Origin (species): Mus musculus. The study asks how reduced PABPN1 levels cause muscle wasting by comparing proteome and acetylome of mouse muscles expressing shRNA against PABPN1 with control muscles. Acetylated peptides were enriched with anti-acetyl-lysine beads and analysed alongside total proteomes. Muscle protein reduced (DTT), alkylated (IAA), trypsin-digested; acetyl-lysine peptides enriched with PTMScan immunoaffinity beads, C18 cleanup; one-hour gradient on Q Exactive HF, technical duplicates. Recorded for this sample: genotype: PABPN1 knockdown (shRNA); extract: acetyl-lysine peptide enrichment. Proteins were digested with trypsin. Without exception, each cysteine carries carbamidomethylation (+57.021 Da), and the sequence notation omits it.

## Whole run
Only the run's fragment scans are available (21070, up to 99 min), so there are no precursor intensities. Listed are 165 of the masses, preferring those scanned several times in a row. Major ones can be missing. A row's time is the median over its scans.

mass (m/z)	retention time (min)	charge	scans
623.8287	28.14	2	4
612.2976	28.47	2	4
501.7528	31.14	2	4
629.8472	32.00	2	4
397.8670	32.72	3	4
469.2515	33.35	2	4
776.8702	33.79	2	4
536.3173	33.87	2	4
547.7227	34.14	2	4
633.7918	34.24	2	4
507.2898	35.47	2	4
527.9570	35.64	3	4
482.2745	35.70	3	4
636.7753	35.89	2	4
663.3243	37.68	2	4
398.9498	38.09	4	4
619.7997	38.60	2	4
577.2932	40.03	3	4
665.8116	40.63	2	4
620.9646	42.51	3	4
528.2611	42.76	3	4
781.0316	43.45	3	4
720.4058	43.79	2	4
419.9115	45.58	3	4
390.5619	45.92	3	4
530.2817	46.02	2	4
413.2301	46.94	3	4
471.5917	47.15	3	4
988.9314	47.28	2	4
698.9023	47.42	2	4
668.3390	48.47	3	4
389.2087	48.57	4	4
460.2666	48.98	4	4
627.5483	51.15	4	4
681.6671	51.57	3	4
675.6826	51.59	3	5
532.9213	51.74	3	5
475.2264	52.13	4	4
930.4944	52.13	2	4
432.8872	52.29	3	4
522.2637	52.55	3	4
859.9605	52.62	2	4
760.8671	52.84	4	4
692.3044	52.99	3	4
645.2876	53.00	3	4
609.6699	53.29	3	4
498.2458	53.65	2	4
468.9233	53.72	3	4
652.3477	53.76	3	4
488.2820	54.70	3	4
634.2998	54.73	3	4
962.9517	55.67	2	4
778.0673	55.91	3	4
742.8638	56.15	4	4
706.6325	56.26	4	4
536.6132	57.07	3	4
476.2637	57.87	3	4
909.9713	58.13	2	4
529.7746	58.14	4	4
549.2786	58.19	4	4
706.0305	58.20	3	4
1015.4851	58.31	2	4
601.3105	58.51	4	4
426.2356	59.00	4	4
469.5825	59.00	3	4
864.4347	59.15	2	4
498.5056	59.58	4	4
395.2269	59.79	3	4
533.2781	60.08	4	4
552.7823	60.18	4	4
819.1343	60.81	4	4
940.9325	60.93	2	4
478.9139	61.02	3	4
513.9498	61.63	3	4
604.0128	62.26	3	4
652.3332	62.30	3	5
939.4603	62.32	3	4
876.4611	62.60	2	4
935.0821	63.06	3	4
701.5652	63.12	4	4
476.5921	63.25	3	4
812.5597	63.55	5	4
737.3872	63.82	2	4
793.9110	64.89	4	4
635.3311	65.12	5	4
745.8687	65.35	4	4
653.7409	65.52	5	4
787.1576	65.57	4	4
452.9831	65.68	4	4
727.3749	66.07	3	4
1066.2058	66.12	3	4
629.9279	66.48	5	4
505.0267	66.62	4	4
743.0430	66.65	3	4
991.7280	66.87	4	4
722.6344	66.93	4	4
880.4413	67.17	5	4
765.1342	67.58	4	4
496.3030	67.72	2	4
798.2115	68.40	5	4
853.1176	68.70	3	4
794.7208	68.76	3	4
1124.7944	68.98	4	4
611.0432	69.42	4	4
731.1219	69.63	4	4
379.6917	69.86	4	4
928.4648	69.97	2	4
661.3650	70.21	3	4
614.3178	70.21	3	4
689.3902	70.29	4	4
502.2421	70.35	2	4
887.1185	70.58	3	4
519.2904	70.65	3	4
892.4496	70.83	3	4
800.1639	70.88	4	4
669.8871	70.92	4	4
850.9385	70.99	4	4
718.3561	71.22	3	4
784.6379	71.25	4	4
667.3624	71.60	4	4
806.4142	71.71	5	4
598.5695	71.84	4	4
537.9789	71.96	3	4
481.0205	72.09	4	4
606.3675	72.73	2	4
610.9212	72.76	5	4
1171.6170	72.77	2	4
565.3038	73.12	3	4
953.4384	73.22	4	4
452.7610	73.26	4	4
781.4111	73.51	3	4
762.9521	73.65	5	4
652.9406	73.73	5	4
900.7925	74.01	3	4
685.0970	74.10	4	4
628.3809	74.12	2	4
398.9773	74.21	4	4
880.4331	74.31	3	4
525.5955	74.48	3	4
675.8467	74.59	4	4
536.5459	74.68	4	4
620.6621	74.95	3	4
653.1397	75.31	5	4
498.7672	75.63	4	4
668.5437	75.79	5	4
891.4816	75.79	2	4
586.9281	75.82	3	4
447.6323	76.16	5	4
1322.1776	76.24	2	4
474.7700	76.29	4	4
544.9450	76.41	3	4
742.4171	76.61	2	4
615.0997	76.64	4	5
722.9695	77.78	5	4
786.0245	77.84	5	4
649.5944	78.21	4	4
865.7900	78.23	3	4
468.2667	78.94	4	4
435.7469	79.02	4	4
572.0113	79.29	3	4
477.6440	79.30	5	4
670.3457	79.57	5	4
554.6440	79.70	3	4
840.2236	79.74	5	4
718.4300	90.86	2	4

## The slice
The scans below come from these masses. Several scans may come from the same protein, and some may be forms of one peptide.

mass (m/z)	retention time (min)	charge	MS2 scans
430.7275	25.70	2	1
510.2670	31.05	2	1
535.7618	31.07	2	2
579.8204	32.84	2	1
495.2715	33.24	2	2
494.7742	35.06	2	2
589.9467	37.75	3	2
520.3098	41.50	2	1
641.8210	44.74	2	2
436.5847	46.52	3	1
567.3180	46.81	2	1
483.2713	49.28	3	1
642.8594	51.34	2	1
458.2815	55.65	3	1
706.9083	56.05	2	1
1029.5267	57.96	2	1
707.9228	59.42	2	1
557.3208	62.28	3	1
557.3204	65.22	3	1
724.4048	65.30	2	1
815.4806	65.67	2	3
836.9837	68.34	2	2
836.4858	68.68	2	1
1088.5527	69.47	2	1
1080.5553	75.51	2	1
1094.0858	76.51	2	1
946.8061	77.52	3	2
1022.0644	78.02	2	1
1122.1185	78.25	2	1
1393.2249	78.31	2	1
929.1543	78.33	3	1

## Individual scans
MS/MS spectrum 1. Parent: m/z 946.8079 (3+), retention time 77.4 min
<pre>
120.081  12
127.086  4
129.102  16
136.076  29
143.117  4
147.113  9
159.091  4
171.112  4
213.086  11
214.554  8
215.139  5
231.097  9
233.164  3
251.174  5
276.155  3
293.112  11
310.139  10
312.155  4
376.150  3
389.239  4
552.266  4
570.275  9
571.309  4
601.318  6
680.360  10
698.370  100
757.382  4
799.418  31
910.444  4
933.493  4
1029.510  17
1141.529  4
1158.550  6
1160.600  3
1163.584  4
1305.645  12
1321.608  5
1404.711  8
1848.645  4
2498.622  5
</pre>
Possible identities:
  ETVFKWLK(ac)DDVLYETETPPDLEK picked at isotope +1 0.55
  ETVFK(ac)WLKDDVLYETETPPDLEK picked at isotope +1 0.30
Ions assigned (top candidate):
<pre>
120.081  12 imm(F)
127.086  4 ?
129.102  16 y1-H2O
136.076  29 imm(Y)
143.117  4 imm(K(ac))
147.113  9 y1
159.091  4 imm(W)
171.112  4 ?
213.086  11 b2-H2O
214.554  8 ?
215.139  5 ?
231.097  9 b2
233.164  3 ?
251.174  5 ?
276.155  3 y2
293.112  11 internal YE
310.139  10 internal PPD
312.155  4 b3-H2O
376.150  3 ?
389.239  4 y3
552.266  4 internal PPDLE
570.275  9 ?
571.309  4 ?
601.318  6 y5
680.360  10 y6-H2O
698.370  100 y6
757.382  4 ?
799.418  31 y7
910.444  4 y8-H2O
933.493  4 ?
1029.510  17 y9
1141.529  4 y10-NH3
1158.550  6 y10
1160.600  3 ?
1163.584  4 ?
1305.645  12 ?
1321.608  5 y11
1404.711  8 ?
1848.645  4 ?
2498.622  5 ?
</pre>

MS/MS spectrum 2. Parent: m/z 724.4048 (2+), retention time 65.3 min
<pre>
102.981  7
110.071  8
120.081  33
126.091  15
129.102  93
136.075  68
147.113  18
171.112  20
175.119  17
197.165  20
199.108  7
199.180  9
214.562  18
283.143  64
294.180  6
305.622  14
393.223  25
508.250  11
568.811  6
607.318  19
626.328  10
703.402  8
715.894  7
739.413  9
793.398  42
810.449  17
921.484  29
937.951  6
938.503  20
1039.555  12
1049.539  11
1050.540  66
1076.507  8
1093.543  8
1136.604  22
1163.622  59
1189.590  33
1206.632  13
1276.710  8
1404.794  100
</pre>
Possible identities:
  K(ac)IIEKWVDFAR picked at isotope +1 0.99
Ions assigned:
<pre>
102.981  7 ?
110.071  8 ?
120.081  33 imm(F)
126.091  15 imm(K(ac)-NH3)
129.102  93 ?
136.075  68 ?
147.113  18 ?
171.112  20 ?
175.119  17 y1
197.165  20 ?
199.108  7 ?
199.180  9 ?
214.562  18 ?
283.143  64 ?
294.180  6 ?
305.622  14 ?
393.223  25 y3
508.250  11 y4
568.811  6 ?
607.318  19 y5
626.328  10 ?
703.402  8 ?
715.894  7 ?
739.413  9 ?
793.398  42 y6
810.449  17 ?
921.484  29 y7
937.951  6 ?
938.503  20 ?
1039.555  12 ?
1049.539  11 ?
1050.540  66 y8
1076.507  8 ?
1093.543  8 ?
1136.604  22 ?
1163.622  59 y9
1189.590  33 ?
1206.632  13 ?
1276.710  8 y10
1404.794  100 ?
</pre>

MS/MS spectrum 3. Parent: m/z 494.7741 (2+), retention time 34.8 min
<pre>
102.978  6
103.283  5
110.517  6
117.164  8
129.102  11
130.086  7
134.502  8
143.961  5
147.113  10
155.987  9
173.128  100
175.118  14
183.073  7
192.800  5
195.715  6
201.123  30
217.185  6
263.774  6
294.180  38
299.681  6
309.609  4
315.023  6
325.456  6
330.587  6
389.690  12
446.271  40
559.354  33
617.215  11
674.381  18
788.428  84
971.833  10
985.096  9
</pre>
Possible identities:
  SLNDITK(ac)R 0.99
Ions assigned:
<pre>
102.978  6 ?
103.283  5 ?
110.517  6 ?
117.164  8 ?
129.102  11 ?
130.086  7 ?
134.502  8 ?
143.961  5 ?
147.113  10 ?
155.987  9 ?
173.128  100 a2
175.118  14 y1
183.073  7 ?
192.800  5 ?
195.715  6 ?
201.123  30 b2
217.185  6 ?
263.774  6 ?
294.180  38 ?
299.681  6 ?
309.609  4 ?
315.023  6 ?
325.456  6 ?
330.587  6 ?
389.690  12 ?
446.271  40 y3
559.354  33 y4
617.215  11 ?
674.381  18 y5
788.428  84 y6
971.833  10 ?
985.096  9 ?
</pre>

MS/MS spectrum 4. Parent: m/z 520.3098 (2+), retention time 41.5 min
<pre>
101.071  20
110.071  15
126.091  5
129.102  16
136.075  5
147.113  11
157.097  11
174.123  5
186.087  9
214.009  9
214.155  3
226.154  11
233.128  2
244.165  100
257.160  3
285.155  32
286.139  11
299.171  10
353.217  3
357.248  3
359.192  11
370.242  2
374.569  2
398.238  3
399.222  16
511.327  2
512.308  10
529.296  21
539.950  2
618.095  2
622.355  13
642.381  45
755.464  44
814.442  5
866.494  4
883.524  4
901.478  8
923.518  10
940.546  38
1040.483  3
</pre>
Possible identities:
  VGQLLK(ac)DPK 0.99
Ions assigned:
<pre>
101.071  20 imm(Q)
110.071  15 ?
126.091  5 imm(K(ac)-NH3)
129.102  16 a2
136.075  5 ?
147.113  11 y1
157.097  11 b2
174.123  5 ?
186.087  9 internal GQ
214.009  9 ?
214.155  3 ?
226.154  11 y2-H2O
233.128  2 ?
244.165  100 y2
257.160  3 a3
285.155  32 b3
286.139  11 internal K(ac)D
299.171  10 internal GQL
353.217  3 ?
357.248  3 ?
359.192  11 y3
370.242  2 a4
374.569  2 ?
398.238  3 b4
399.222  16 internal LK(ac)D
511.327  2 b5
512.308  10 internal LLK(ac)D
529.296  21 y4
539.950  2 ?
618.095  2 ?
622.355  13 ?
642.381  45 y5
755.464  44 y6
814.442  5 ?
866.494  4 y7-NH3
883.524  4 y7
901.478  8 ?
923.518  10 y8-NH3
940.546  38 y8
1040.483  3 ?
</pre>

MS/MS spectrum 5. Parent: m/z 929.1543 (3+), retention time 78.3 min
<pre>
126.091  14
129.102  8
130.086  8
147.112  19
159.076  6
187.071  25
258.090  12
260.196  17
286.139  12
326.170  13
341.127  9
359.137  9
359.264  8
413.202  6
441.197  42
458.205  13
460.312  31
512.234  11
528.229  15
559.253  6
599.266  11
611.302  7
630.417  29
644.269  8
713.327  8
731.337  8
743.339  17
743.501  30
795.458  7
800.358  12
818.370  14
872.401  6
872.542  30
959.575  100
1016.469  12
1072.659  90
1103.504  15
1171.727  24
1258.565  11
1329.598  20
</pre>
Possible identities:
  GEVPCTVTTASPLDDAVLSELK(ac)TVLK 0.99
Ions assigned:
<pre>
126.091  14 imm(K(ac)-NH3)
129.102  8 y1-H2O
130.086  8 y1-NH3
147.112  19 y1
159.076  6 a2
187.071  25 b2
258.090  12 internal PC
260.196  17 y2
286.139  12 b3
326.170  13 internal EVP
341.127  9 internal PCT-H2O
359.137  9 internal PCT
359.264  8 y3
413.202  6 internal SPLD
441.197  42 internal PLDD
458.205  13 internal VPCT
460.312  31 y4
512.234  11 internal PLDDA
528.229  15 ?
559.253  6 internal PCTVT
599.266  11 ?
611.302  7 internal PLDDAV
630.417  29 y5
644.269  8 b6
713.327  8 ?
731.337  8 ?
743.339  17 b7
743.501  30 y6
795.458  7 ?
800.358  12 ?
818.370  14 ?
872.401  6 ?
872.542  30 y7
959.575  100 y8
1016.469  12 b10
1072.659  90 y9
1103.504  15 b11
1171.727  24 y10
1258.565  11 ?
1329.598  20 ?
</pre>

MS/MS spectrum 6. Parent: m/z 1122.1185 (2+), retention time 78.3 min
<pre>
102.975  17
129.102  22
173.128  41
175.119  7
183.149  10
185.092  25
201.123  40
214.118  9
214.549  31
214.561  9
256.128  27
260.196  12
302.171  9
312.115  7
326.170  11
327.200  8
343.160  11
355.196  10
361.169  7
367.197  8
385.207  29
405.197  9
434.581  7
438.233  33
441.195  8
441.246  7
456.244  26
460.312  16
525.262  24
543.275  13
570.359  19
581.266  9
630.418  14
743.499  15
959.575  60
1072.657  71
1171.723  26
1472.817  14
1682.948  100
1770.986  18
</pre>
Compared with scan 5, the neutral mass is about 542.22 Da lighter. The peaks in common include that scan's y2, y4, y5, y6, y8, y9 and y10. Moved by the same mass: that scan's b7 to 201.123 (b2 here).
Possible identities:
  TVTTASPLDDAVLSELK(ac)TVLK 0.99
Ions assigned:
<pre>
102.975  17 ?
129.102  22 y1-H2O
173.128  41 a2
175.119  7 ?
183.149  10 ?
185.092  25 internal SP
201.123  40 b2
214.118  9 ?
214.549  31 ?
214.561  9 ?
256.128  27 internal ASP
260.196  12 y2
302.171  9 b3
312.115  7 ?
326.170  11 internal PLD
327.200  8 ?
343.160  11 ?
355.196  10 ?
361.169  7 internal TTAS
367.197  8 ?
385.207  29 b4-H2O
405.197  9 ?
434.581  7 ?
438.233  33 ?
441.195  8 internal PLDD
441.246  7 ?
456.244  26 b5-H2O
460.312  16 y4
525.262  24 ?
543.275  13 b6-H2O
570.359  19 ?
581.266  9 ?
630.418  14 y5
743.499  15 y6
959.575  60 y8
1072.657  71 y9
1171.723  26 y10
1472.817  14 y13
1682.948  100 y15
1770.986  18 ?
</pre>

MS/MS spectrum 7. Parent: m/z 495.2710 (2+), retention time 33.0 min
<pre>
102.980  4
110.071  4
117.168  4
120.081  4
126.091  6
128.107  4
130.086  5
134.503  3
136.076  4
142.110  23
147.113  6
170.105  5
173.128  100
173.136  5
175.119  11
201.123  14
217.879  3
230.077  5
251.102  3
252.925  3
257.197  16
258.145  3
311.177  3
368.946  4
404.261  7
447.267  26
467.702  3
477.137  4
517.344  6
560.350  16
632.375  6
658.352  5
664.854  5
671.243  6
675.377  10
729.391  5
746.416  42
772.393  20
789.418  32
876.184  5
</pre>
Against scan 3, the neutral mass is about 0.99 Da heavier. Recurring here: scan 3's b2 and y1. Moved by the same mass: scan 3's y3 to 447.267, y4 to 560.350, y5 to 675.377, y6 to 789.418.
Possible identities:
  SLNDITK(carb)R 0.90
Ions assigned:
<pre>
102.980  4 ?
110.071  4 ?
117.168  4 ?
120.081  4 ?
126.091  6 ?
128.107  4 ?
130.086  5 ?
134.503  3 ?
136.076  4 ?
142.110  23 ?
147.113  6 ?
170.105  5 ?
173.128  100 a2
173.136  5 ?
175.119  11 y1
201.123  14 b2
217.879  3 ?
230.077  5 internal ND
251.102  3 ?
252.925  3 ?
257.197  16 ?
258.145  3 ?
311.177  3 ?
368.946  4 ?
404.261  7 ?
447.267  26 y3
467.702  3 ?
477.137  4 ?
517.344  6 ?
560.350  16 y4
632.375  6 ?
658.352  5 y5-NH3
664.854  5 ?
671.243  6 ?
675.377  10 y5
729.391  5 ?
746.416  42 ?
772.393  20 y6-NH3
789.418  32 y6
876.184  5 ?
</pre>

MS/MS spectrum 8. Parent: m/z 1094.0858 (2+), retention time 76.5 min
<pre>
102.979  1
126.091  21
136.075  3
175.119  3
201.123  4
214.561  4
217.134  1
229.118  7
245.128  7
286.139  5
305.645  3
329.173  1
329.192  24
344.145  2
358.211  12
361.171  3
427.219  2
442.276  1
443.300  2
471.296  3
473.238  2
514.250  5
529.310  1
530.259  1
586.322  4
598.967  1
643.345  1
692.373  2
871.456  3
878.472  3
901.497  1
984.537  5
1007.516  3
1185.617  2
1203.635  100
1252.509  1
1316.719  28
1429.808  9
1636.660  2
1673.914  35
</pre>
Possible identities:
  DLDK(ac)PFLLPVESVYSIPGR 0.99
Ions assigned:
<pre>
102.979  1 ?
126.091  21 imm(K(ac)-NH3)
136.075  3 imm(Y)
175.119  3 y1
201.123  4 a2
214.561  4 ?
217.134  1 internal PF-CO
229.118  7 b2
245.128  7 internal PF
286.139  5 internal DK(ac)
305.645  3 ?
329.173  1 ?
329.192  24 y3
344.145  2 b3
358.211  12 internal PFL
361.171  3 ?
427.219  2 ?
442.276  1 y4
443.300  2 ?
471.296  3 internal PFLL
473.238  2 ?
514.250  5 b4
529.310  1 y5
530.259  1 internal DK(ac)PF
586.322  4 ?
598.967  1 ?
643.345  1 ?
692.373  2 y6
871.456  3 b7
878.472  3 y8
901.497  1 ?
984.537  5 b8
1007.516  3 y9
1185.617  2 y11-H2O
1203.635  100 y11
1252.509  1 ?
1316.719  28 y12
1429.808  9 y13
1636.660  2 ?
1673.914  35 y15
</pre>

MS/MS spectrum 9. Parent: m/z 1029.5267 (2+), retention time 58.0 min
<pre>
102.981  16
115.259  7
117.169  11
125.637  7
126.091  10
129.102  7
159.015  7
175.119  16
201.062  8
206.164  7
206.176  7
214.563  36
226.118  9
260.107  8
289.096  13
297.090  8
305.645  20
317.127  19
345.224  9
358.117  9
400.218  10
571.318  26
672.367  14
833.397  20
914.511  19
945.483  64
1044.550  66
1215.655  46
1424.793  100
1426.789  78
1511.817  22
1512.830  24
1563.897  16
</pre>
Possible identities:
  VCGASASPLK(ac)VLCTPEGIR picked at isotope +1 0.99
Ions assigned:
<pre>
102.981  16 ?
115.259  7 ?
117.169  11 ?
125.637  7 ?
126.091  10 imm(K(ac)-NH3)
129.102  7 ?
159.015  7 ?
175.119  16 y1
201.062  8 ?
206.164  7 ?
206.176  7 ?
214.563  36 ?
226.118  9 ?
260.107  8 b2
289.096  13 internal CGA
297.090  8 ?
305.645  20 ?
317.127  19 b3
345.224  9 y3
358.117  9 ?
400.218  10 ?
571.318  26 y5
672.367  14 y6
833.397  20 ?
914.511  19 ?
945.483  64 y8
1044.550  66 y9
1215.655  46 ?
1424.793  100 y12
1426.789  78 ?
1511.817  22 y13
1512.830  24 y13 13C
1563.897  16 ?
</pre>

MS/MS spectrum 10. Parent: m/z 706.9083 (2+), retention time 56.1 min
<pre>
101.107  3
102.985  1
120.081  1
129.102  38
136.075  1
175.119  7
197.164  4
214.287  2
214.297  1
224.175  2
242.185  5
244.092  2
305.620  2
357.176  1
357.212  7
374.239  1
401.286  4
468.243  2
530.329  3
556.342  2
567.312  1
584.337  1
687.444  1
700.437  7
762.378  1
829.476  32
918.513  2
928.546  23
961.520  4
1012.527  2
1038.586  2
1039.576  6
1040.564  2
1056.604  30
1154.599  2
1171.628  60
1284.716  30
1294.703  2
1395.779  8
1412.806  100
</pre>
Possible identities:
  KLDQVEK(ac)ELLR 0.99
Ions assigned:
<pre>
101.107  3 a1
102.985  1 ?
120.081  1 ?
129.102  38 ?
136.075  1 ?
175.119  7 y1
197.164  4 ?
214.287  2 ?
214.297  1 ?
224.175  2 b2-H2O
242.185  5 b2
244.092  2 internal DQ
305.620  2 ?
357.176  1 internal LDQ
357.212  7 b3
374.239  1 ?
401.286  4 y3
468.243  2 b4-NH3
530.329  3 y4
556.342  2 a5
567.312  1 b5-NH3
584.337  1 b5
687.444  1 ?
700.437  7 y5
762.378  1 ?
829.476  32 y6
918.513  2 ?
928.546  23 y7
961.520  4 ?
1012.527  2 b8
1038.586  2 y8-H2O
1039.576  6 y8-NH3
1040.564  2 ?
1056.604  30 y8
1154.599  2 y9-NH3
1171.628  60 y9
1284.716  30 y10
1294.703  2 ?
1395.779  8 ?
1412.806  100 p
</pre>

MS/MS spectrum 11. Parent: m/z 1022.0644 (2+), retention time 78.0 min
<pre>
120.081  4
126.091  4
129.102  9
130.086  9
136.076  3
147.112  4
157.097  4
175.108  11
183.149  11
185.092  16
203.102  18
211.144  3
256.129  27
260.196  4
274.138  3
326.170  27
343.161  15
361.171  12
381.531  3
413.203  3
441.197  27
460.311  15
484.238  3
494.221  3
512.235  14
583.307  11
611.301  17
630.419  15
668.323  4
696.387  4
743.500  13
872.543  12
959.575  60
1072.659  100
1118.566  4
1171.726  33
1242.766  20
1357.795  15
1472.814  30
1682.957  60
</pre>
Against scan 6, this peptide measures about 200.11 Da lighter. Recurring here: scan 6's y4, y5, y6, y8, y9, y10, y13 and y15.
Possible identities:
  TTASPLDDAVLSELK(ac)TVLK 0.99
Ions assigned:
<pre>
120.081  4 ?
126.091  4 imm(K(ac)-NH3)
129.102  9 y1-H2O
130.086  9 y1-NH3
136.076  3 ?
147.112  4 y1
157.097  4 ?
175.108  11 a2
183.149  11 internal PL-CO
185.092  16 b2-H2O
203.102  18 b2
211.144  3 internal PL
256.129  27 b3-H2O
260.196  4 y2
274.138  3 b3
326.170  27 internal PLD
343.161  15 b4-H2O
361.171  12 b4
381.531  3 ?
413.203  3 internal SPLD
441.197  27 internal PLDD
460.311  15 y4
484.238  3 ?
494.221  3 ?
512.235  14 internal PLDDA
583.307  11 ?
611.301  17 internal PLDDAV
630.419  15 y5
668.323  4 b7-H2O
696.387  4 ?
743.500  13 y6
872.543  12 y7
959.575  60 y8
1072.659  100 y9
1118.566  4 ?
1171.726  33 y10
1242.766  20 y11
1357.795  15 y12
1472.814  30 y13
1682.957  60 y15
</pre>

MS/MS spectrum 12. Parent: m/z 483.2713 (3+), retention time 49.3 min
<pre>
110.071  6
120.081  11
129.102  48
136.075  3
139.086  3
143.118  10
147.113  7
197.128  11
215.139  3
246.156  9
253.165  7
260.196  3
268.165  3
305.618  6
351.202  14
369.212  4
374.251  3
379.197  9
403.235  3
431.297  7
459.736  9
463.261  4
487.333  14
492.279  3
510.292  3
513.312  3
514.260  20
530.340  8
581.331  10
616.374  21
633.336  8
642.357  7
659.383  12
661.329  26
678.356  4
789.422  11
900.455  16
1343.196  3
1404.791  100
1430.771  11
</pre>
Possible identities: no confident match

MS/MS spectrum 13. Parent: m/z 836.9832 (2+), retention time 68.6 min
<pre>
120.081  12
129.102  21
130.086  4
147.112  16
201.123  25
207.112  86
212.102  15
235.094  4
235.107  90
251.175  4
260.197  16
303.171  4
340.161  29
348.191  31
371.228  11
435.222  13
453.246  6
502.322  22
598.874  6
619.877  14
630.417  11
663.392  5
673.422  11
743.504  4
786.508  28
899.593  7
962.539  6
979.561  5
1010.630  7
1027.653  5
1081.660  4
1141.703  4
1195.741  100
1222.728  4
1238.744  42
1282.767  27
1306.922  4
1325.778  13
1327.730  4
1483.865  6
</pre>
Possible identities:
  SFLSPNQILK(carb)LEIK 0.85
Ions assigned:
<pre>
120.081  12 imm(F)
129.102  21 y1-H2O
130.086  4 y1-NH3
147.112  16 y1
201.123  25 internal LS
207.112  86 a2
212.102  15 internal PN
235.094  4 ?
235.107  90 b2
251.175  4 ?
260.197  16 y2
303.171  4 ?
340.161  29 internal PNQ
348.191  31 b3
371.228  11 y3-H2O
435.222  13 b4
453.246  6 internal PNQI
502.322  22 y4
598.874  6 ?
619.877  14 y10(2+)
630.417  11 ?
663.392  5 y11(2+)
673.422  11 y5
743.504  4 ?
786.508  28 y6
899.593  7 y7
962.539  6 ?
979.561  5 ?
1010.630  7 y8-NH3
1027.653  5 y8
1081.660  4 ?
1141.703  4 y9
1195.741  100 ?
1222.728  4 ?
1238.744  42 y10
1282.767  27 ?
1306.922  4 ?
1325.778  13 y11
1327.730  4 ?
1483.865  6 ?
</pre>

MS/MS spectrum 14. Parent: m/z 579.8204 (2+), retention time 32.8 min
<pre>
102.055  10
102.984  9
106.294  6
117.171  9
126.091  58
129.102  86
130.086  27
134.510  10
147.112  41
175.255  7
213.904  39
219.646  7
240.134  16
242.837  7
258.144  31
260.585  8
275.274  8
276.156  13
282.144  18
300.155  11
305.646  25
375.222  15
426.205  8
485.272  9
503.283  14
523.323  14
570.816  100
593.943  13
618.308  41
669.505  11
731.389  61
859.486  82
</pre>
Possible identities:
  EK(ac)KLDQVEK 0.98
Ions assigned:
<pre>
102.055  10 a1
102.984  9 ?
106.294  6 ?
117.171  9 ?
126.091  58 imm(K(ac)-NH3)
129.102  86 y1-H2O
130.086  27 y1-NH3
134.510  10 ?
147.112  41 y1
175.255  7 ?
213.904  39 ?
219.646  7 ?
240.134  16 ?
242.837  7 ?
258.144  31 y2-H2O
260.585  8 ?
275.274  8 ?
276.156  13 y2
282.144  18 b2-H2O
300.155  11 b2
305.646  25 ?
375.222  15 y3
426.205  8 ?
485.272  9 y4-H2O
503.283  14 y4
523.323  14 b4-H2O
570.816  100 p-H2O(2+)
593.943  13 ?
618.308  41 y5
669.505  11 ?
731.389  61 y6
859.486  82 y7
</pre>

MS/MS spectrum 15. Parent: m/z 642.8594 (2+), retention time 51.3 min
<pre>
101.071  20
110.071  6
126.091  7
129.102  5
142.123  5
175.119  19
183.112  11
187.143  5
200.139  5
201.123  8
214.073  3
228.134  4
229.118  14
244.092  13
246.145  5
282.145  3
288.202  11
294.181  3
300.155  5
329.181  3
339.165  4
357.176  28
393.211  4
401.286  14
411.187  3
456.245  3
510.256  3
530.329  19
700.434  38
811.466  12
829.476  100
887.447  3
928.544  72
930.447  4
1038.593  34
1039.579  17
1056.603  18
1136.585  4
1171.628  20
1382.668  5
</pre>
Against scan 10, this peptide measures about 128.10 Da lighter. Shared peaks include scan 10's y1, y3, y4, y5, y6, y7, y8 and y9. Moved by the same mass: that scan's b3 to 229.118 (b2 here), b5 to 456.245 (b4 here).
Possible identities:
  LDQVEK(ac)ELLR 0.99
Ions assigned:
<pre>
101.071  20 imm(Q)
110.071  6 ?
126.091  7 imm(K(ac)-NH3)
129.102  5 ?
142.123  5 ?
175.119  19 y1
183.112  11 ?
187.143  5 ?
200.139  5 internal QV-CO
201.123  8 a2
214.073  3 ?
228.134  4 internal QV
229.118  14 b2
244.092  13 internal DQ
246.145  5 ?
282.145  3 internal EK(ac)-H2O
288.202  11 y2
294.181  3 ?
300.155  5 internal EK(ac)
329.181  3 a3
339.165  4 b3-H2O
357.176  28 b3
393.211  4 ?
401.286  14 y3
411.187  3 ?
456.245  3 b4
510.256  3 ?
530.329  19 y4
700.434  38 y5
811.466  12 y6-H2O
829.476  100 y6
887.447  3 ?
928.544  72 y7
930.447  4 ?
1038.593  34 y8-H2O
1039.579  17 y8-NH3
1056.603  18 y8
1136.585  4 ?
1171.628  20 y9
1382.668  5 ?
</pre>

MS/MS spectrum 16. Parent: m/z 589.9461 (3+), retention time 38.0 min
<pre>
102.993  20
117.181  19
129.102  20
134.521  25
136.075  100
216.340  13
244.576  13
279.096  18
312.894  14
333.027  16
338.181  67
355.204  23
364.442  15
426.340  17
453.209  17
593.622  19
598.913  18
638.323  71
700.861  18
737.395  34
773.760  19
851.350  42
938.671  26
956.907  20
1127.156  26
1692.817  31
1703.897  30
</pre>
Possible identities:
  ITHTGQVYDEK(ac)DYR picked at isotope +1 0.80
Ions assigned:
<pre>
102.993  20 ?
117.181  19 ?
129.102  20 ?
134.521  25 ?
136.075  100 imm(Y)
216.340  13 ?
244.576  13 ?
279.096  18 ?
312.894  14 ?
333.027  16 ?
338.181  67 y2
355.204  23 ?
364.442  15 ?
426.340  17 ?
453.209  17 y3
593.622  19 ?
598.913  18 ?
638.323  71 b6
700.861  18 ?
737.395  34 b7
773.760  19 ?
851.350  42 ?
938.671  26 ?
956.907  20 ?
1127.156  26 ?
1692.817  31 ?
1703.897  30 ?
</pre>

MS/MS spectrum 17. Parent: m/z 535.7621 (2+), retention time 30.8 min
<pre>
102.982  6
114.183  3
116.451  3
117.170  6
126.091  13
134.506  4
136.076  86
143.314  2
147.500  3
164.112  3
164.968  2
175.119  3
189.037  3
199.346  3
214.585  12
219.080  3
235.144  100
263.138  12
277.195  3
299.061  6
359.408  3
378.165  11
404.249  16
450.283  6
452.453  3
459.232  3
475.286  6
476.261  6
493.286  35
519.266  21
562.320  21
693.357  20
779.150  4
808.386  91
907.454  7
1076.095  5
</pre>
Possible identities:
  YVDMSAK(ac)SK 0.70
  YVDMSAKSK(ac) 0.30
Ions assigned (top candidate):
<pre>
102.982  6 ?
114.183  3 ?
116.451  3 ?
117.170  6 ?
126.091  13 imm(K(ac)-NH3)
134.506  4 ?
136.076  86 imm(Y)
143.314  2 ?
147.500  3 ?
164.112  3 ?
164.968  2 ?
175.119  3 ?
189.037  3 ?
199.346  3 ?
214.585  12 ?
219.080  3 internal MS
235.144  100 a2
263.138  12 b2
277.195  3 ?
299.061  6 ?
359.408  3 ?
378.165  11 b3
404.249  16 y3
450.283  6 ?
452.453  3 ?
459.232  3 ?
475.286  6 y4
476.261  6 ?
493.286  35 ?
519.266  21 ?
562.320  21 y5
693.357  20 y6
779.150  4 ?
808.386  91 y7
907.454  7 y8
1076.095  5 ?
</pre>

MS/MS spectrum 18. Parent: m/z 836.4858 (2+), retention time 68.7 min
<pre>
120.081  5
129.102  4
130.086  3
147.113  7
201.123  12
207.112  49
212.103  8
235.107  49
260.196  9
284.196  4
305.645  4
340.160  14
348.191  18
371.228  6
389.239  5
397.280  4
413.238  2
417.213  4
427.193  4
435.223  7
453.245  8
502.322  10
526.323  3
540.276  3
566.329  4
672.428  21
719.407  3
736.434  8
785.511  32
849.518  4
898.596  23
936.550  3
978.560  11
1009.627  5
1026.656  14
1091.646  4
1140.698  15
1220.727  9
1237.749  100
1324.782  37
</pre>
Compared with scan 13, this peptide measures about 0.99 Da lighter. Recurring here: scan 13's b2, b3, b4, y1, y2 and y4. Shifted by that mass: scan 13's y5 to 672.428, y6 to 785.511, y7 to 898.596, y8 to 1026.656, y9 to 1140.698.
Possible identities:
  SFLSPNQILK(ac)LEIK 0.99
Ions assigned:
<pre>
120.081  5 imm(F)
129.102  4 y1-H2O
130.086  3 y1-NH3
147.113  7 y1
201.123  12 internal LS
207.112  49 a2
212.103  8 internal PN
235.107  49 b2
260.196  9 y2
284.196  4 internal LK(ac)
305.645  4 ?
340.160  14 internal PNQ
348.191  18 b3
371.228  6 y3-H2O
389.239  5 y3
397.280  4 internal ILK(ac)
413.238  2 internal K(ac)LE
417.213  4 b4-H2O
427.193  4 internal SPNQ
435.223  7 b4
453.245  8 internal PNQI
502.322  10 y4
526.323  3 internal LK(ac)LE
540.276  3 ?
566.329  4 internal PNQIL
672.428  21 y5
719.407  3 ?
736.434  8 internal PNQILK(ac)
785.511  32 y6
849.518  4 ?
898.596  23 y7
936.550  3 ?
978.560  11 ?
1009.627  5 y8-NH3
1026.656  14 y8
1091.646  4 ?
1140.698  15 y9
1220.727  9 y10-NH3
1237.749  100 y10
1324.782  37 y11
</pre>

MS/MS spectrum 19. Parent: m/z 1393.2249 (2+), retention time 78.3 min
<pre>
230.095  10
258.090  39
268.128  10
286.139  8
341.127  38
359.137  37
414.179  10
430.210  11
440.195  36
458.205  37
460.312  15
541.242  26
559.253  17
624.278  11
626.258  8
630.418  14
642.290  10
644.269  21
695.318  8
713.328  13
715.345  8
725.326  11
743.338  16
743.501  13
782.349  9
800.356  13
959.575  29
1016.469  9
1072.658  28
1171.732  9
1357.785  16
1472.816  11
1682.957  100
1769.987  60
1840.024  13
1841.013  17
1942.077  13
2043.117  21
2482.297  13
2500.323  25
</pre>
The same neutral mass as scan 5, at another charge and at about the same time. The peaks in common include scan 5's b7, b10, y4, y5, y6, y8, y9 and y10.
Possible identities:
  GEVPCTVTTASPLDDAVLSELK(ac)TVLK 0.99
Ions assigned:
<pre>
230.095  10 internal PC-CO
258.090  39 internal PC
268.128  10 b3-H2O
286.139  8 b3
341.127  38 internal PCT-H2O
359.137  37 internal PCT
414.179  10 ?
430.210  11 ?
440.195  36 ?
458.205  37 internal VPCT
460.312  15 y4
541.242  26 ?
559.253  17 internal PCTVT
624.278  11 ?
626.258  8 b6-H2O
630.418  14 y5
642.290  10 ?
644.269  21 b6
695.318  8 ?
713.328  13 ?
715.345  8 a7
725.326  11 b7-H2O
743.338  16 b7
743.501  13 y6
782.349  9 ?
800.356  13 ?
959.575  29 y8
1016.469  9 b10
1072.658  28 y9
1171.732  9 y10
1357.785  16 y12
1472.816  11 y13
1682.957  100 y15
1769.987  60 y16
1840.024  13 ?
1841.013  17 y17
1942.077  13 y18
2043.117  21 y19
2482.297  13 y23-H2O
2500.323  25 y23
</pre>

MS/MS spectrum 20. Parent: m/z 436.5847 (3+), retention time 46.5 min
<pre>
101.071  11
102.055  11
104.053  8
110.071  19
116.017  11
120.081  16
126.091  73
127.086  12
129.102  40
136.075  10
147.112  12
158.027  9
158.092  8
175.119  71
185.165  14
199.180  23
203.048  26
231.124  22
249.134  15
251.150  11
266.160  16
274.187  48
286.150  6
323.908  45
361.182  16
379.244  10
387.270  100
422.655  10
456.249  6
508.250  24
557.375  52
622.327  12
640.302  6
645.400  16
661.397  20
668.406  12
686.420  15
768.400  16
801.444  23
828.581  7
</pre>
Possible identities:
  KHIQDEK(ac)LVR 0.99
Ions assigned:
<pre>
101.071  11 imm(Q)
102.055  11 imm(E)
104.053  8 ?
110.071  19 imm(H)
116.017  11 ?
120.081  16 ?
126.091  73 imm(K(ac)-NH3)
127.086  12 ?
129.102  40 ?
136.075  10 ?
147.112  12 ?
158.027  9 ?
158.092  8 y1-NH3
175.119  71 y1
185.165  14 ?
199.180  23 ?
203.048  26 ?
231.124  22 ?
249.134  15 b2-NH3
251.150  11 internal HI
266.160  16 b2
274.187  48 y2
286.150  6 ?
323.908  45 ?
361.182  16 ?
379.244  10 b3
387.270  100 y3
422.655  10 ?
456.249  6 y7-H2O(2+)
508.250  24 ?
557.375  52 y4
622.327  12 b5
640.302  6 ?
645.400  16 ?
661.397  20 ?
668.406  12 y5-H2O
686.420  15 y5
768.400  16 ?
801.444  23 y6
828.581  7 ?
</pre>

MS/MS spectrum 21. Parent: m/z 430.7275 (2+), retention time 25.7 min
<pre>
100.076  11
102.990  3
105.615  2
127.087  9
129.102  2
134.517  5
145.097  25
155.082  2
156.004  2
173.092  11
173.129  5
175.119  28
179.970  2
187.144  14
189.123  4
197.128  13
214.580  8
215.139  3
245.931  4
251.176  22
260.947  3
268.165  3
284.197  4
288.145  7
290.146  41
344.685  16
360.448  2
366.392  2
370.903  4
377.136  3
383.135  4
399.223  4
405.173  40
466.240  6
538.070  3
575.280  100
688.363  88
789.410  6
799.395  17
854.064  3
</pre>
Possible identities:
  ATLK(ac)DDR 0.99
Ions assigned:
<pre>
100.076  11 ?
102.990  3 ?
105.615  2 ?
127.087  9 ?
129.102  2 ?
134.517  5 ?
145.097  25 a2
155.082  2 b2-H2O
156.004  2 ?
173.092  11 b2
173.129  5 ?
175.119  28 y1
179.970  2 ?
187.144  14 internal TL-CO
189.123  4 ?
197.128  13 internal TL-H2O
214.580  8 ?
215.139  3 internal TL
245.931  4 ?
251.176  22 ?
260.947  3 ?
268.165  3 b3-H2O
284.197  4 internal LK(ac)
288.145  7 y4(2+)
290.146  41 y2
344.685  16 y5(2+)
360.448  2 ?
366.392  2 ?
370.903  4 ?
377.136  3 ?
383.135  4 ?
399.223  4 internal LK(ac)D
405.173  40 y3
466.240  6 ?
538.070  3 ?
575.280  100 y4
688.363  88 y5
789.410  6 y6
799.395  17 ?
854.064  3 ?
</pre>

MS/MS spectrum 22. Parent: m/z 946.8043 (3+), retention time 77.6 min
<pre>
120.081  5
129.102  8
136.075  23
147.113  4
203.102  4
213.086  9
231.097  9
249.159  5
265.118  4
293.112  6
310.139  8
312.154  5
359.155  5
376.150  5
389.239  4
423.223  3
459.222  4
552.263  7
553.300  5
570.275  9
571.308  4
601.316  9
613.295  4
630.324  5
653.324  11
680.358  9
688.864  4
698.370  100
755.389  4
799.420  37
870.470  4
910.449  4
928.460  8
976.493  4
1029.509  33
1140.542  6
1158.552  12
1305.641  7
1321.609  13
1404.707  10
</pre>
Possible identities:
  ETVFK(carb)WLKDDVLYETETPPDLEK 0.80
  ETVFKWLK(carb)DDVLYETETPPDLEK 0.05
Ions assigned (top candidate):
<pre>
120.081  5 imm(F)
129.102  8 y1-H2O
136.075  23 imm(Y)
147.113  4 y1
203.102  4 a2
213.086  9 b2-H2O
231.097  9 b2
249.159  5 ?
265.118  4 internal YE-CO
293.112  6 internal YE
310.139  8 internal PPD
312.154  5 b3-H2O
359.155  5 internal KDD
376.150  5 ?
389.239  4 y3
423.223  3 internal PPDL
459.222  4 b4-H2O
552.263  7 internal PPDLE
553.300  5 ?
570.275  9 ?
571.308  4 ?
601.316  9 y5
613.295  4 ?
630.324  5 b5-H2O
653.324  11 b10(2+)
680.358  9 y6-H2O
688.864  4 ?
698.370  100 y6
755.389  4 ?
799.420  37 y7
870.470  4 ?
910.449  4 y8-H2O
928.460  8 y8
976.493  4 ?
1029.509  33 y9
1140.542  6 y10-H2O
1158.552  12 y10
1305.641  7 b10
1321.609  13 y11
1404.707  10 b11
</pre>

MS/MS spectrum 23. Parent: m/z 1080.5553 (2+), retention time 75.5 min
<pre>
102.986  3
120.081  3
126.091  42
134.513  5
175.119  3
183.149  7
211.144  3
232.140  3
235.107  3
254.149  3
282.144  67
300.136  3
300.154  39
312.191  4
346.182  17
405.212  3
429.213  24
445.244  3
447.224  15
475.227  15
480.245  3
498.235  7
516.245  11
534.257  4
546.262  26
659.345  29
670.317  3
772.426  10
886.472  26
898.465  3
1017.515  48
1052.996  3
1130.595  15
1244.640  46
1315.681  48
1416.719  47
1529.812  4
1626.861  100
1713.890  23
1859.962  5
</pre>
Possible identities:
  EK(ac)FSPLTANLMNLLAENGR 0.99
Ions assigned:
<pre>
102.986  3 ?
120.081  3 imm(F)
126.091  42 imm(K(ac)-NH3)
134.513  5 ?
175.119  3 y1
183.149  7 internal PL-CO
211.144  3 internal PL
232.140  3 y2
235.107  3 internal FS
254.149  3 ?
282.144  67 b2-H2O
300.136  3 ?
300.154  39 b2
312.191  4 internal PLT
346.182  17 y3
405.212  3 internal K(ac)FS
429.213  24 b3-H2O
445.244  3 internal FSPL
447.224  15 b3
475.227  15 y4
480.245  3 ?
498.235  7 ?
516.245  11 b4-H2O
534.257  4 b4
546.262  26 y5
659.345  29 y6
670.317  3 ?
772.426  10 y7
886.472  26 y8
898.465  3 b8-H2O
1017.515  48 y9
1052.996  3 ?
1130.595  15 y10
1244.640  46 y11
1315.681  48 y12
1416.719  47 y13
1529.812  4 y14
1626.861  100 y15
1713.890  23 y16
1859.962  5 ?
</pre>

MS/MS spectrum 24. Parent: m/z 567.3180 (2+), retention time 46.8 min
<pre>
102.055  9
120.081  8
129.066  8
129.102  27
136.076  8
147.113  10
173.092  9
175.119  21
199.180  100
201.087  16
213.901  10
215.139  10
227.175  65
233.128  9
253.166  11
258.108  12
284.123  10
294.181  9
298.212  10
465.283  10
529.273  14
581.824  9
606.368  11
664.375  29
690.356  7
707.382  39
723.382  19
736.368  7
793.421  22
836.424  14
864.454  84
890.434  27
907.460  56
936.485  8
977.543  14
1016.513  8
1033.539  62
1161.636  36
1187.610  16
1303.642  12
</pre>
Possible identities:
  ILAEGGGAK(carb)FK 0.90
Ions assigned:
<pre>
102.055  9 imm(E)
120.081  8 imm(F)
129.066  8 internal GA
129.102  27 y1-H2O
136.076  8 ?
147.113  10 y1
173.092  9 internal AE-CO
175.119  21 ?
199.180  100 a2
201.087  16 internal AE
213.901  10 ?
215.139  10 ?
227.175  65 b2
233.128  9 ?
253.166  11 ?
258.108  12 internal AEG
284.123  10 ?
294.181  9 y2
298.212  10 b3
465.283  10 y3
529.273  14 ?
581.824  9 ?
606.368  11 ?
664.375  29 ?
690.356  7 y7-NH3
707.382  39 y7
723.382  19 ?
736.368  7 ?
793.421  22 ?
836.424  14 y8
864.454  84 ?
890.434  27 y9-NH3
907.460  56 y9
936.485  8 ?
977.543  14 ?
1016.513  8 ?
1033.539  62 ?
1161.636  36 ?
1187.610  16 ?
1303.642  12 ?
</pre>

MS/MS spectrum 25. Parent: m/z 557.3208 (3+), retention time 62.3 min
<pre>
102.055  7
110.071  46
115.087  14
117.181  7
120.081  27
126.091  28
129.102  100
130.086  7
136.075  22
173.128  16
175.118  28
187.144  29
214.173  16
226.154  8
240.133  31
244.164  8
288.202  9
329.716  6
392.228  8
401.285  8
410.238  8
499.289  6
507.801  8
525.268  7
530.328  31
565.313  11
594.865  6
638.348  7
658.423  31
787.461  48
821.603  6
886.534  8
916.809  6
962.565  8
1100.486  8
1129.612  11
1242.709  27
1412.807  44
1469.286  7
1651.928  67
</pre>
Relative to scan 10, the neutral mass is about 257.14 Da heavier. Recurring here: scan 10's y1, y3 and y4.
Possible identities:
  EKK(ac)LDQVEKELLR 0.90
  EK(ac)KLDQVEKELLR 0.10
Ions assigned (top candidate):
<pre>
102.055  7 a1
110.071  46 ?
115.087  14 ?
117.181  7 ?
120.081  27 ?
126.091  28 imm(K(ac)-NH3)
129.102  100 ?
130.086  7 ?
136.075  22 ?
173.128  16 ?
175.118  28 y1
187.144  29 ?
214.173  16 ?
226.154  8 ?
240.133  31 b2-H2O
244.164  8 ?
288.202  9 y2
329.716  6 y5(2+)
392.228  8 ?
401.285  8 y3
410.238  8 b3-H2O
499.289  6 y8-NH3(2+)
507.801  8 y8(2+)
525.268  7 ?
530.328  31 y4
565.313  11 y9(2+)
594.865  6 ?
638.348  7 b5-H2O
658.423  31 y5
787.461  48 y6
821.603  6 ?
886.534  8 y7
916.809  6 ?
962.565  8 ?
1100.486  8 ?
1129.612  11 y9
1242.709  27 y10
1412.807  44 y11
1469.286  7 ?
1651.928  67 ?
</pre>

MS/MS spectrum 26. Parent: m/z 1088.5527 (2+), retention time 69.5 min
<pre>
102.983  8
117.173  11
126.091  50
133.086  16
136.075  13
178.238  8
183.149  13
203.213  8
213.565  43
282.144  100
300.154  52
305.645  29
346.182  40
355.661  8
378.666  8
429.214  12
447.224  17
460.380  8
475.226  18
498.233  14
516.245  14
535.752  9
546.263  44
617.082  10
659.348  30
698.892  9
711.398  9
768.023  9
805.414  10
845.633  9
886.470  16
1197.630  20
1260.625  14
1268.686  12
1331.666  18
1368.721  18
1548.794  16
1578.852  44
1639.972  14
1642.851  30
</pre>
Relative to scan 23, this peptide measures about 15.99 Da heavier. Shared peaks include scan 23's b2, b3, y3, y4, y5, y6 and y8. Shifted by that mass: that scan's y11 to 1260.625, y12 to 1331.666, y15 to 1642.851.
Possible identities:
  EK(ac)FSPLTANLM(ox)NLLAENGR 0.95
Ions assigned:
<pre>
102.983  8 ?
117.173  11 ?
126.091  50 imm(K(ac)-NH3)
133.086  16 ?
136.075  13 ?
178.238  8 ?
183.149  13 ?
203.213  8 ?
213.565  43 ?
282.144  100 b2-H2O
300.154  52 b2
305.645  29 ?
346.182  40 y3
355.661  8 ?
378.666  8 ?
429.214  12 b3-H2O
447.224  17 b3
460.380  8 ?
475.226  18 y4
498.233  14 ?
516.245  14 b4-H2O
535.752  9 ?
546.263  44 y5
617.082  10 ?
659.348  30 y6
698.892  9 ?
711.398  9 ?
768.023  9 ?
805.414  10 ?
845.633  9 ?
886.470  16 y8
1197.630  20 ?
1260.625  14 y11
1268.686  12 ?
1331.666  18 y12
1368.721  18 y13-CH4SO
1548.794  16 ?
1578.852  44 y15-CH4SO
1639.972  14 ?
1642.851  30 y15
</pre>

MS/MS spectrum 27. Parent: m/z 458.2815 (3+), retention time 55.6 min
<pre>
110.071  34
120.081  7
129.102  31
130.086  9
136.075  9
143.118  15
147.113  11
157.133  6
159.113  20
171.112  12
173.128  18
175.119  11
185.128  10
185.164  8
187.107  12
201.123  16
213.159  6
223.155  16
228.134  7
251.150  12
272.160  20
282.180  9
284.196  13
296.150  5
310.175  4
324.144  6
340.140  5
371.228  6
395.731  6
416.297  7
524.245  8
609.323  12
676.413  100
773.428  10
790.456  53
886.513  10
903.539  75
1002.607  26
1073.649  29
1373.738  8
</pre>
Possible identities:
  VSLAVLNPYIKR 0.99
Ions assigned:
<pre>
110.071  34 ?
120.081  7 ?
129.102  31 ?
130.086  9 ?
136.075  9 imm(Y)
143.118  15 internal AV-CO
147.113  11 ?
157.133  6 internal LA-CO
159.113  20 a2
171.112  12 internal AV
173.128  18 internal SL-CO
175.119  11 y1
185.128  10 internal LA
185.164  8 internal VL-CO
187.107  12 b2
201.123  16 internal SL
213.159  6 internal VL
223.155  16 ?
228.134  7 internal LN
251.150  12 ?
272.160  20 internal SLA
282.180  9 b3-H2O
284.196  13 internal LAV
296.150  5 ?
310.175  4 ?
324.144  6 ?
340.140  5 ?
371.228  6 b4
395.731  6 y6(2+)
416.297  7 y3
524.245  8 ?
609.323  12 ?
676.413  100 y5
773.428  10 y6-NH3
790.456  53 y6
886.513  10 y7-NH3
903.539  75 y7
1002.607  26 y8
1073.649  29 y9
1373.738  8 ?
</pre>

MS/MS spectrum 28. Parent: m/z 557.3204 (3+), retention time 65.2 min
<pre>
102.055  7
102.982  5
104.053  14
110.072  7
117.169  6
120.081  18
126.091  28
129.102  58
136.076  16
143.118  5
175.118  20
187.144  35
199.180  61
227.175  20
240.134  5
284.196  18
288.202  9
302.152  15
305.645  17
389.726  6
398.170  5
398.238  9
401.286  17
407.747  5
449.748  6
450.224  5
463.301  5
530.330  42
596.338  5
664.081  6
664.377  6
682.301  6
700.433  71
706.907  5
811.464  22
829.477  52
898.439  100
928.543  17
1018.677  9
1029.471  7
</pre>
The same precursor as scan 25, but 3 min later. A modification may sit on another residue here, which would move the fragments between the two sites. Recurring here: that scan's y1, y2, y3 and y4.
Possible identities:
  EKKLDQVEK(ac)ELLR 0.99
Ions assigned:
<pre>
102.055  7 a1
102.982  5 ?
104.053  14 ?
110.072  7 ?
117.169  6 ?
120.081  18 ?
126.091  28 imm(K(ac)-NH3)
129.102  58 ?
136.076  16 ?
143.118  5 imm(K(ac))
175.118  20 y1
187.144  35 ?
199.180  61 ?
227.175  20 ?
240.134  5 b2-H2O
284.196  18 ?
288.202  9 y2
302.152  15 ?
305.645  17 ?
389.726  6 ?
398.170  5 ?
398.238  9 ?
401.286  17 y3
407.747  5 ?
449.748  6 ?
450.224  5 ?
463.301  5 ?
530.330  42 y4
596.338  5 b5-H2O
664.081  6 ?
664.377  6 ?
682.301  6 ?
700.433  71 y5
706.907  5 y11(2+)
811.464  22 y6-H2O
829.477  52 y6
898.439  100 ?
928.543  17 y7
1018.677  9 ?
1029.471  7 ?
</pre>

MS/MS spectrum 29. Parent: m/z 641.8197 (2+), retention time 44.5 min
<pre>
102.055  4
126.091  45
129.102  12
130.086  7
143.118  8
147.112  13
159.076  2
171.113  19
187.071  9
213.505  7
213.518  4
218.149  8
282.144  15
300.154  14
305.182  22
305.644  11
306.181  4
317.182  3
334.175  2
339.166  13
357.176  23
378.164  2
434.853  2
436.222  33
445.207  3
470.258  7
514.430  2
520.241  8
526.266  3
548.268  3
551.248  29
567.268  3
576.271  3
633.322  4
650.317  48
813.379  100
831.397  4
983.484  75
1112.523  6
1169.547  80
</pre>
Possible identities:
  IGEK(ac)YVDMSAK 0.99
Ions assigned:
<pre>
102.055  4 imm(E)
126.091  45 imm(K(ac)-NH3)
129.102  12 y1-H2O
130.086  7 y1-NH3
143.118  8 a2
147.112  13 y1
159.076  2 internal SA
171.113  19 b2
187.071  9 internal GE
213.505  7 ?
213.518  4 ?
218.149  8 y2
282.144  15 b3-H2O
300.154  14 b3
305.182  22 y3
305.644  11 ?
306.181  4 internal K(ac)Y-CO
317.182  3 ?
334.175  2 internal K(ac)Y
339.166  13 internal GEK(ac)-H2O
357.176  23 internal GEK(ac)
378.164  2 internal YVD
434.853  2 ?
436.222  33 y4
445.207  3 ?
470.258  7 b4
514.430  2 ?
520.241  8 internal GEK(ac)Y
526.266  3 ?
548.268  3 internal K(ac)YVD
551.248  29 y5
567.268  3 ?
576.271  3 y10-H2O(2+)
633.322  4 b5
650.317  48 y6
813.379  100 y7
831.397  4 ?
983.484  75 y8
1112.523  6 y9
1169.547  80 y10
</pre>

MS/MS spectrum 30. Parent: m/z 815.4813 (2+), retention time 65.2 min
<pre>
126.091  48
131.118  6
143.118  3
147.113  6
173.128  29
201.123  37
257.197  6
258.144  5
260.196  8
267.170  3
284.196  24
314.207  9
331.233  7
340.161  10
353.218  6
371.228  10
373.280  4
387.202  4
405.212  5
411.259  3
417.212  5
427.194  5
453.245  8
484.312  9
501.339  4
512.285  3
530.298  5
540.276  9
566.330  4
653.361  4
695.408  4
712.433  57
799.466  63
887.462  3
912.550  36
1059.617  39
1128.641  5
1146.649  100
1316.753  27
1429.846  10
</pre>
Possible identities:
  TVLK(ac)SFLSPNQILK 0.99
Ions assigned:
<pre>
126.091  48 imm(K(ac)-NH3)
131.118  6 ?
143.118  3 imm(K(ac))
147.113  6 y1
173.128  29 a2
201.123  37 b2
257.197  6 ?
258.144  5 internal K(ac)S
260.196  8 y2
267.170  3 ?
284.196  24 internal LK(ac)
314.207  9 b3
331.233  7 ?
340.161  10 internal PNQ
353.218  6 internal LK(ac)S-H2O
371.228  10 internal LK(ac)S
373.280  4 y3
387.202  4 internal K(ac)SF-H2O
405.212  5 internal K(ac)SF
411.259  3 ?
417.212  5 ?
427.194  5 internal SPNQ
453.245  8 internal PNQI
484.312  9 b4
501.339  4 y4
512.285  3 ?
530.298  5 ?
540.276  9 ?
566.330  4 internal PNQIL
653.361  4 ?
695.408  4 y6-NH3
712.433  57 y6
799.466  63 y7
887.462  3 ?
912.550  36 y8
1059.617  39 y9
1128.641  5 y10-H2O
1146.649  100 y10
1316.753  27 y11
1429.846  10 y12
</pre>

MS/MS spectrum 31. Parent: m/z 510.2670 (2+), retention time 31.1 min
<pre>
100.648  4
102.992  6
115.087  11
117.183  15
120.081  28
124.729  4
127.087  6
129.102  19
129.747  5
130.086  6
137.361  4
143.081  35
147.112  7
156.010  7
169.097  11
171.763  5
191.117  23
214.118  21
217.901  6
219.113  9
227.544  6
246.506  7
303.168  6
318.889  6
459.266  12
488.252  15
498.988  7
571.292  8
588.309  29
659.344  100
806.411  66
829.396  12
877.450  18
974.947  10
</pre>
Possible identities:
  AAAFAEK(ac)NR 0.99
Ions assigned:
<pre>
100.648  4 ?
102.992  6 ?
115.087  11 a2
117.183  15 ?
120.081  28 imm(F)
124.729  4 ?
127.087  6 ?
129.102  19 ?
129.747  5 ?
130.086  6 ?
137.361  4 ?
143.081  35 b2
147.112  7 ?
156.010  7 ?
169.097  11 ?
171.763  5 ?
191.117  23 internal AF-CO
214.118  21 b3
217.901  6 ?
219.113  9 internal AF
227.544  6 ?
246.506  7 ?
303.168  6 ?
318.889  6 ?
459.266  12 y3
488.252  15 ?
498.988  7 ?
571.292  8 ?
588.309  29 y4
659.344  100 y5
806.411  66 y6
829.396  12 ?
877.450  18 y7
974.947  10 ?
</pre>

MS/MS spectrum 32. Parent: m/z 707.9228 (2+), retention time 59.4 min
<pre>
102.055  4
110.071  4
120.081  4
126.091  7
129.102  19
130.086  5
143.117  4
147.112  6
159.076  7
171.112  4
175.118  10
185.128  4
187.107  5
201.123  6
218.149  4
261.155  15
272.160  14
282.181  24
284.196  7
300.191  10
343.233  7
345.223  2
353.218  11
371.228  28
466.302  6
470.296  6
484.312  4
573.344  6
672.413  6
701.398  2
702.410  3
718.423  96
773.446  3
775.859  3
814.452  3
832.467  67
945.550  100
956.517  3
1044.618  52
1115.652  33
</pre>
Compared with scan 27, this peptide measures about 42.01 Da heavier. Shared peaks include scan 27's b2, b4 and y1. Moved by the same mass: scan 27's y5 to 718.423, y6 to 832.467, y7 to 945.550, y8 to 1044.618, y9 to 1115.652.
Possible identities:
  VSLAVLNPYIK(ac)R 0.99
Ions assigned:
<pre>
102.055  4 ?
110.071  4 ?
120.081  4 ?
126.091  7 imm(K(ac)-NH3)
129.102  19 ?
130.086  5 ?
143.117  4 imm(K(ac))
147.112  6 ?
159.076  7 ?
171.112  4 internal AV
175.118  10 y1
185.128  4 internal LA
187.107  5 b2
201.123  6 internal SL
218.149  4 ?
261.155  15 ?
272.160  14 internal SLA
282.181  24 b3-H2O
284.196  7 internal IK(ac)
300.191  10 b3
343.233  7 a4
345.223  2 y2
353.218  11 b4-H2O
371.228  28 b4
466.302  6 ?
470.296  6 b5
484.312  4 ?
573.344  6 ?
672.413  6 ?
701.398  2 y5-NH3
702.410  3 ?
718.423  96 y5
773.446  3 ?
775.859  3 ?
814.452  3 ?
832.467  67 y6
945.550  100 y7
956.517  3 ?
1044.618  52 y8
1115.652  33 y9
</pre>

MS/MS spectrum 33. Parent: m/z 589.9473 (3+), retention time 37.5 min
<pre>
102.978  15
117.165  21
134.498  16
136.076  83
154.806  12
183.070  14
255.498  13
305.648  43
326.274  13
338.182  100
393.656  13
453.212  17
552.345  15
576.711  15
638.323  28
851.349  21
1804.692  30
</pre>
Possible identities:
  ITHTGQVYDEK(ac)DYR picked at isotope +1 0.60
Ions assigned:
<pre>
102.978  15 ?
117.165  21 ?
134.498  16 ?
136.076  83 imm(Y)
154.806  12 ?
183.070  14 ?
255.498  13 ?
305.648  43 ?
326.274  13 ?
338.182  100 y2
393.656  13 ?
453.212  17 y3
552.345  15 ?
576.711  15 ?
638.323  28 b6
851.349  21 ?
1804.692  30 ?
</pre>

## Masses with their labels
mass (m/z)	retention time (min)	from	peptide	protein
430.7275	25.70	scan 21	ATLK(ac)DDR	Myom2
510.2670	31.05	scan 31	AAAFAEK(ac)NR	Myom2
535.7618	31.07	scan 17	YVDMSAK(ac)SK (site uncertain)	Atp5po
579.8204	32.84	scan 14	EK(ac)KLDQVEK	Atp5po
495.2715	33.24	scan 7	SLNDITK(carb)R	Atp5po
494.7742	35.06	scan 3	SLNDITK(ac)R	Atp5po
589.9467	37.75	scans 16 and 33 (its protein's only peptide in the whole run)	ITHTGQVYDEK(ac)DYR picked at isotope +1 (uncertain)	Ndufs6, if the peptide is right (rests on one peptide)
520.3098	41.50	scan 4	VGQLLK(ac)DPK	Atp5po
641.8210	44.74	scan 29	IGEK(ac)YVDMSAK	Atp5po
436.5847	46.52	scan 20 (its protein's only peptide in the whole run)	KHIQDEK(ac)LVR	Bckdk (rests on one peptide)
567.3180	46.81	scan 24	ILAEGGGAK(carb)FK	Tufm
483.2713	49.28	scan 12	unknown	-
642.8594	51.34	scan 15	LDQVEK(ac)ELLR	Atp5po
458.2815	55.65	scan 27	VSLAVLNPYIKR	Atp5po
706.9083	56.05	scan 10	KLDQVEK(ac)ELLR	Atp5po
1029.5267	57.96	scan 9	VCGASASPLK(ac)VLCTPEGIR picked at isotope +1	Myom2
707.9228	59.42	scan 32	VSLAVLNPYIK(ac)R	Atp5po
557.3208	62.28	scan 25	EKK(ac)LDQVEKELLR (site uncertain)	Atp5po
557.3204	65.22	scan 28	EKKLDQVEK(ac)ELLR	Atp5po
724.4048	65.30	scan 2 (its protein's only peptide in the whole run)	K(ac)IIEKWVDFAR picked at isotope +1	Bckdk (rests on one peptide)
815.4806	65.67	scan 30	TVLK(ac)SFLSPNQILK	Atp5po
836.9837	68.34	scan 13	SFLSPNQILK(carb)LEIK	Atp5po
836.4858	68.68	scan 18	SFLSPNQILK(ac)LEIK	Atp5po
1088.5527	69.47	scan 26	EK(ac)FSPLTANLM(ox)NLLAENGR	Atp5po
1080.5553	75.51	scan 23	EK(ac)FSPLTANLMNLLAENGR	Atp5po
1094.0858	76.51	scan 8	DLDK(ac)PFLLPVESVYSIPGR	Tufm
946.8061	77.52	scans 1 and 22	ETVFK(carb)WLKDDVLYETETPPDLEK (site uncertain)	Myom2
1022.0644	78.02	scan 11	TTASPLDDAVLSELK(ac)TVLK	Atp5po
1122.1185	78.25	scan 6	TVTTASPLDDAVLSELK(ac)TVLK	Atp5po
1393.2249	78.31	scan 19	GEVPCTVTTASPLDDAVLSELK(ac)TVLK	Atp5po
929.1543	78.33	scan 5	GEVPCTVTTASPLDDAVLSELK(ac)TVLK	Atp5po

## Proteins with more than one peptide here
- Scans 1, 9, 21, 22 and 31: 4 peptides of Myomesin 2 (Myom2, Q14BI5). These scans cover residues 1158-1180, 1200-1206, 1230-1248 and 1335-1343 of its 1463 residues.
- Scans 2 and 20: 2 peptides of Branched-chain alpha-ketoacid dehydrogenase kinase (Bckdk, O55028). These scans cover residues 178-187 and 229-239 of its 412 residues.
- Scans 3, 4, 5, 6, 7, 10, 11, 13, 14, 15, 17, 18, 19, 23, 25, 26, 27, 28, 29, 30 and 32: 15 peptides of ATP synthase peripheral stalk subunit OSCP, mitochondrial (Atp5po, Q9DB20). These scans cover residues 52-85, 91-117, 137-176 and 189-201 of its 213 residues.
- Scans 8 and 24: 2 peptides of Elongation factor Tu, mitochondrial (Tufm, Q8BFR5). These scans cover residues 80-90 and 253-271 of its 452 residues.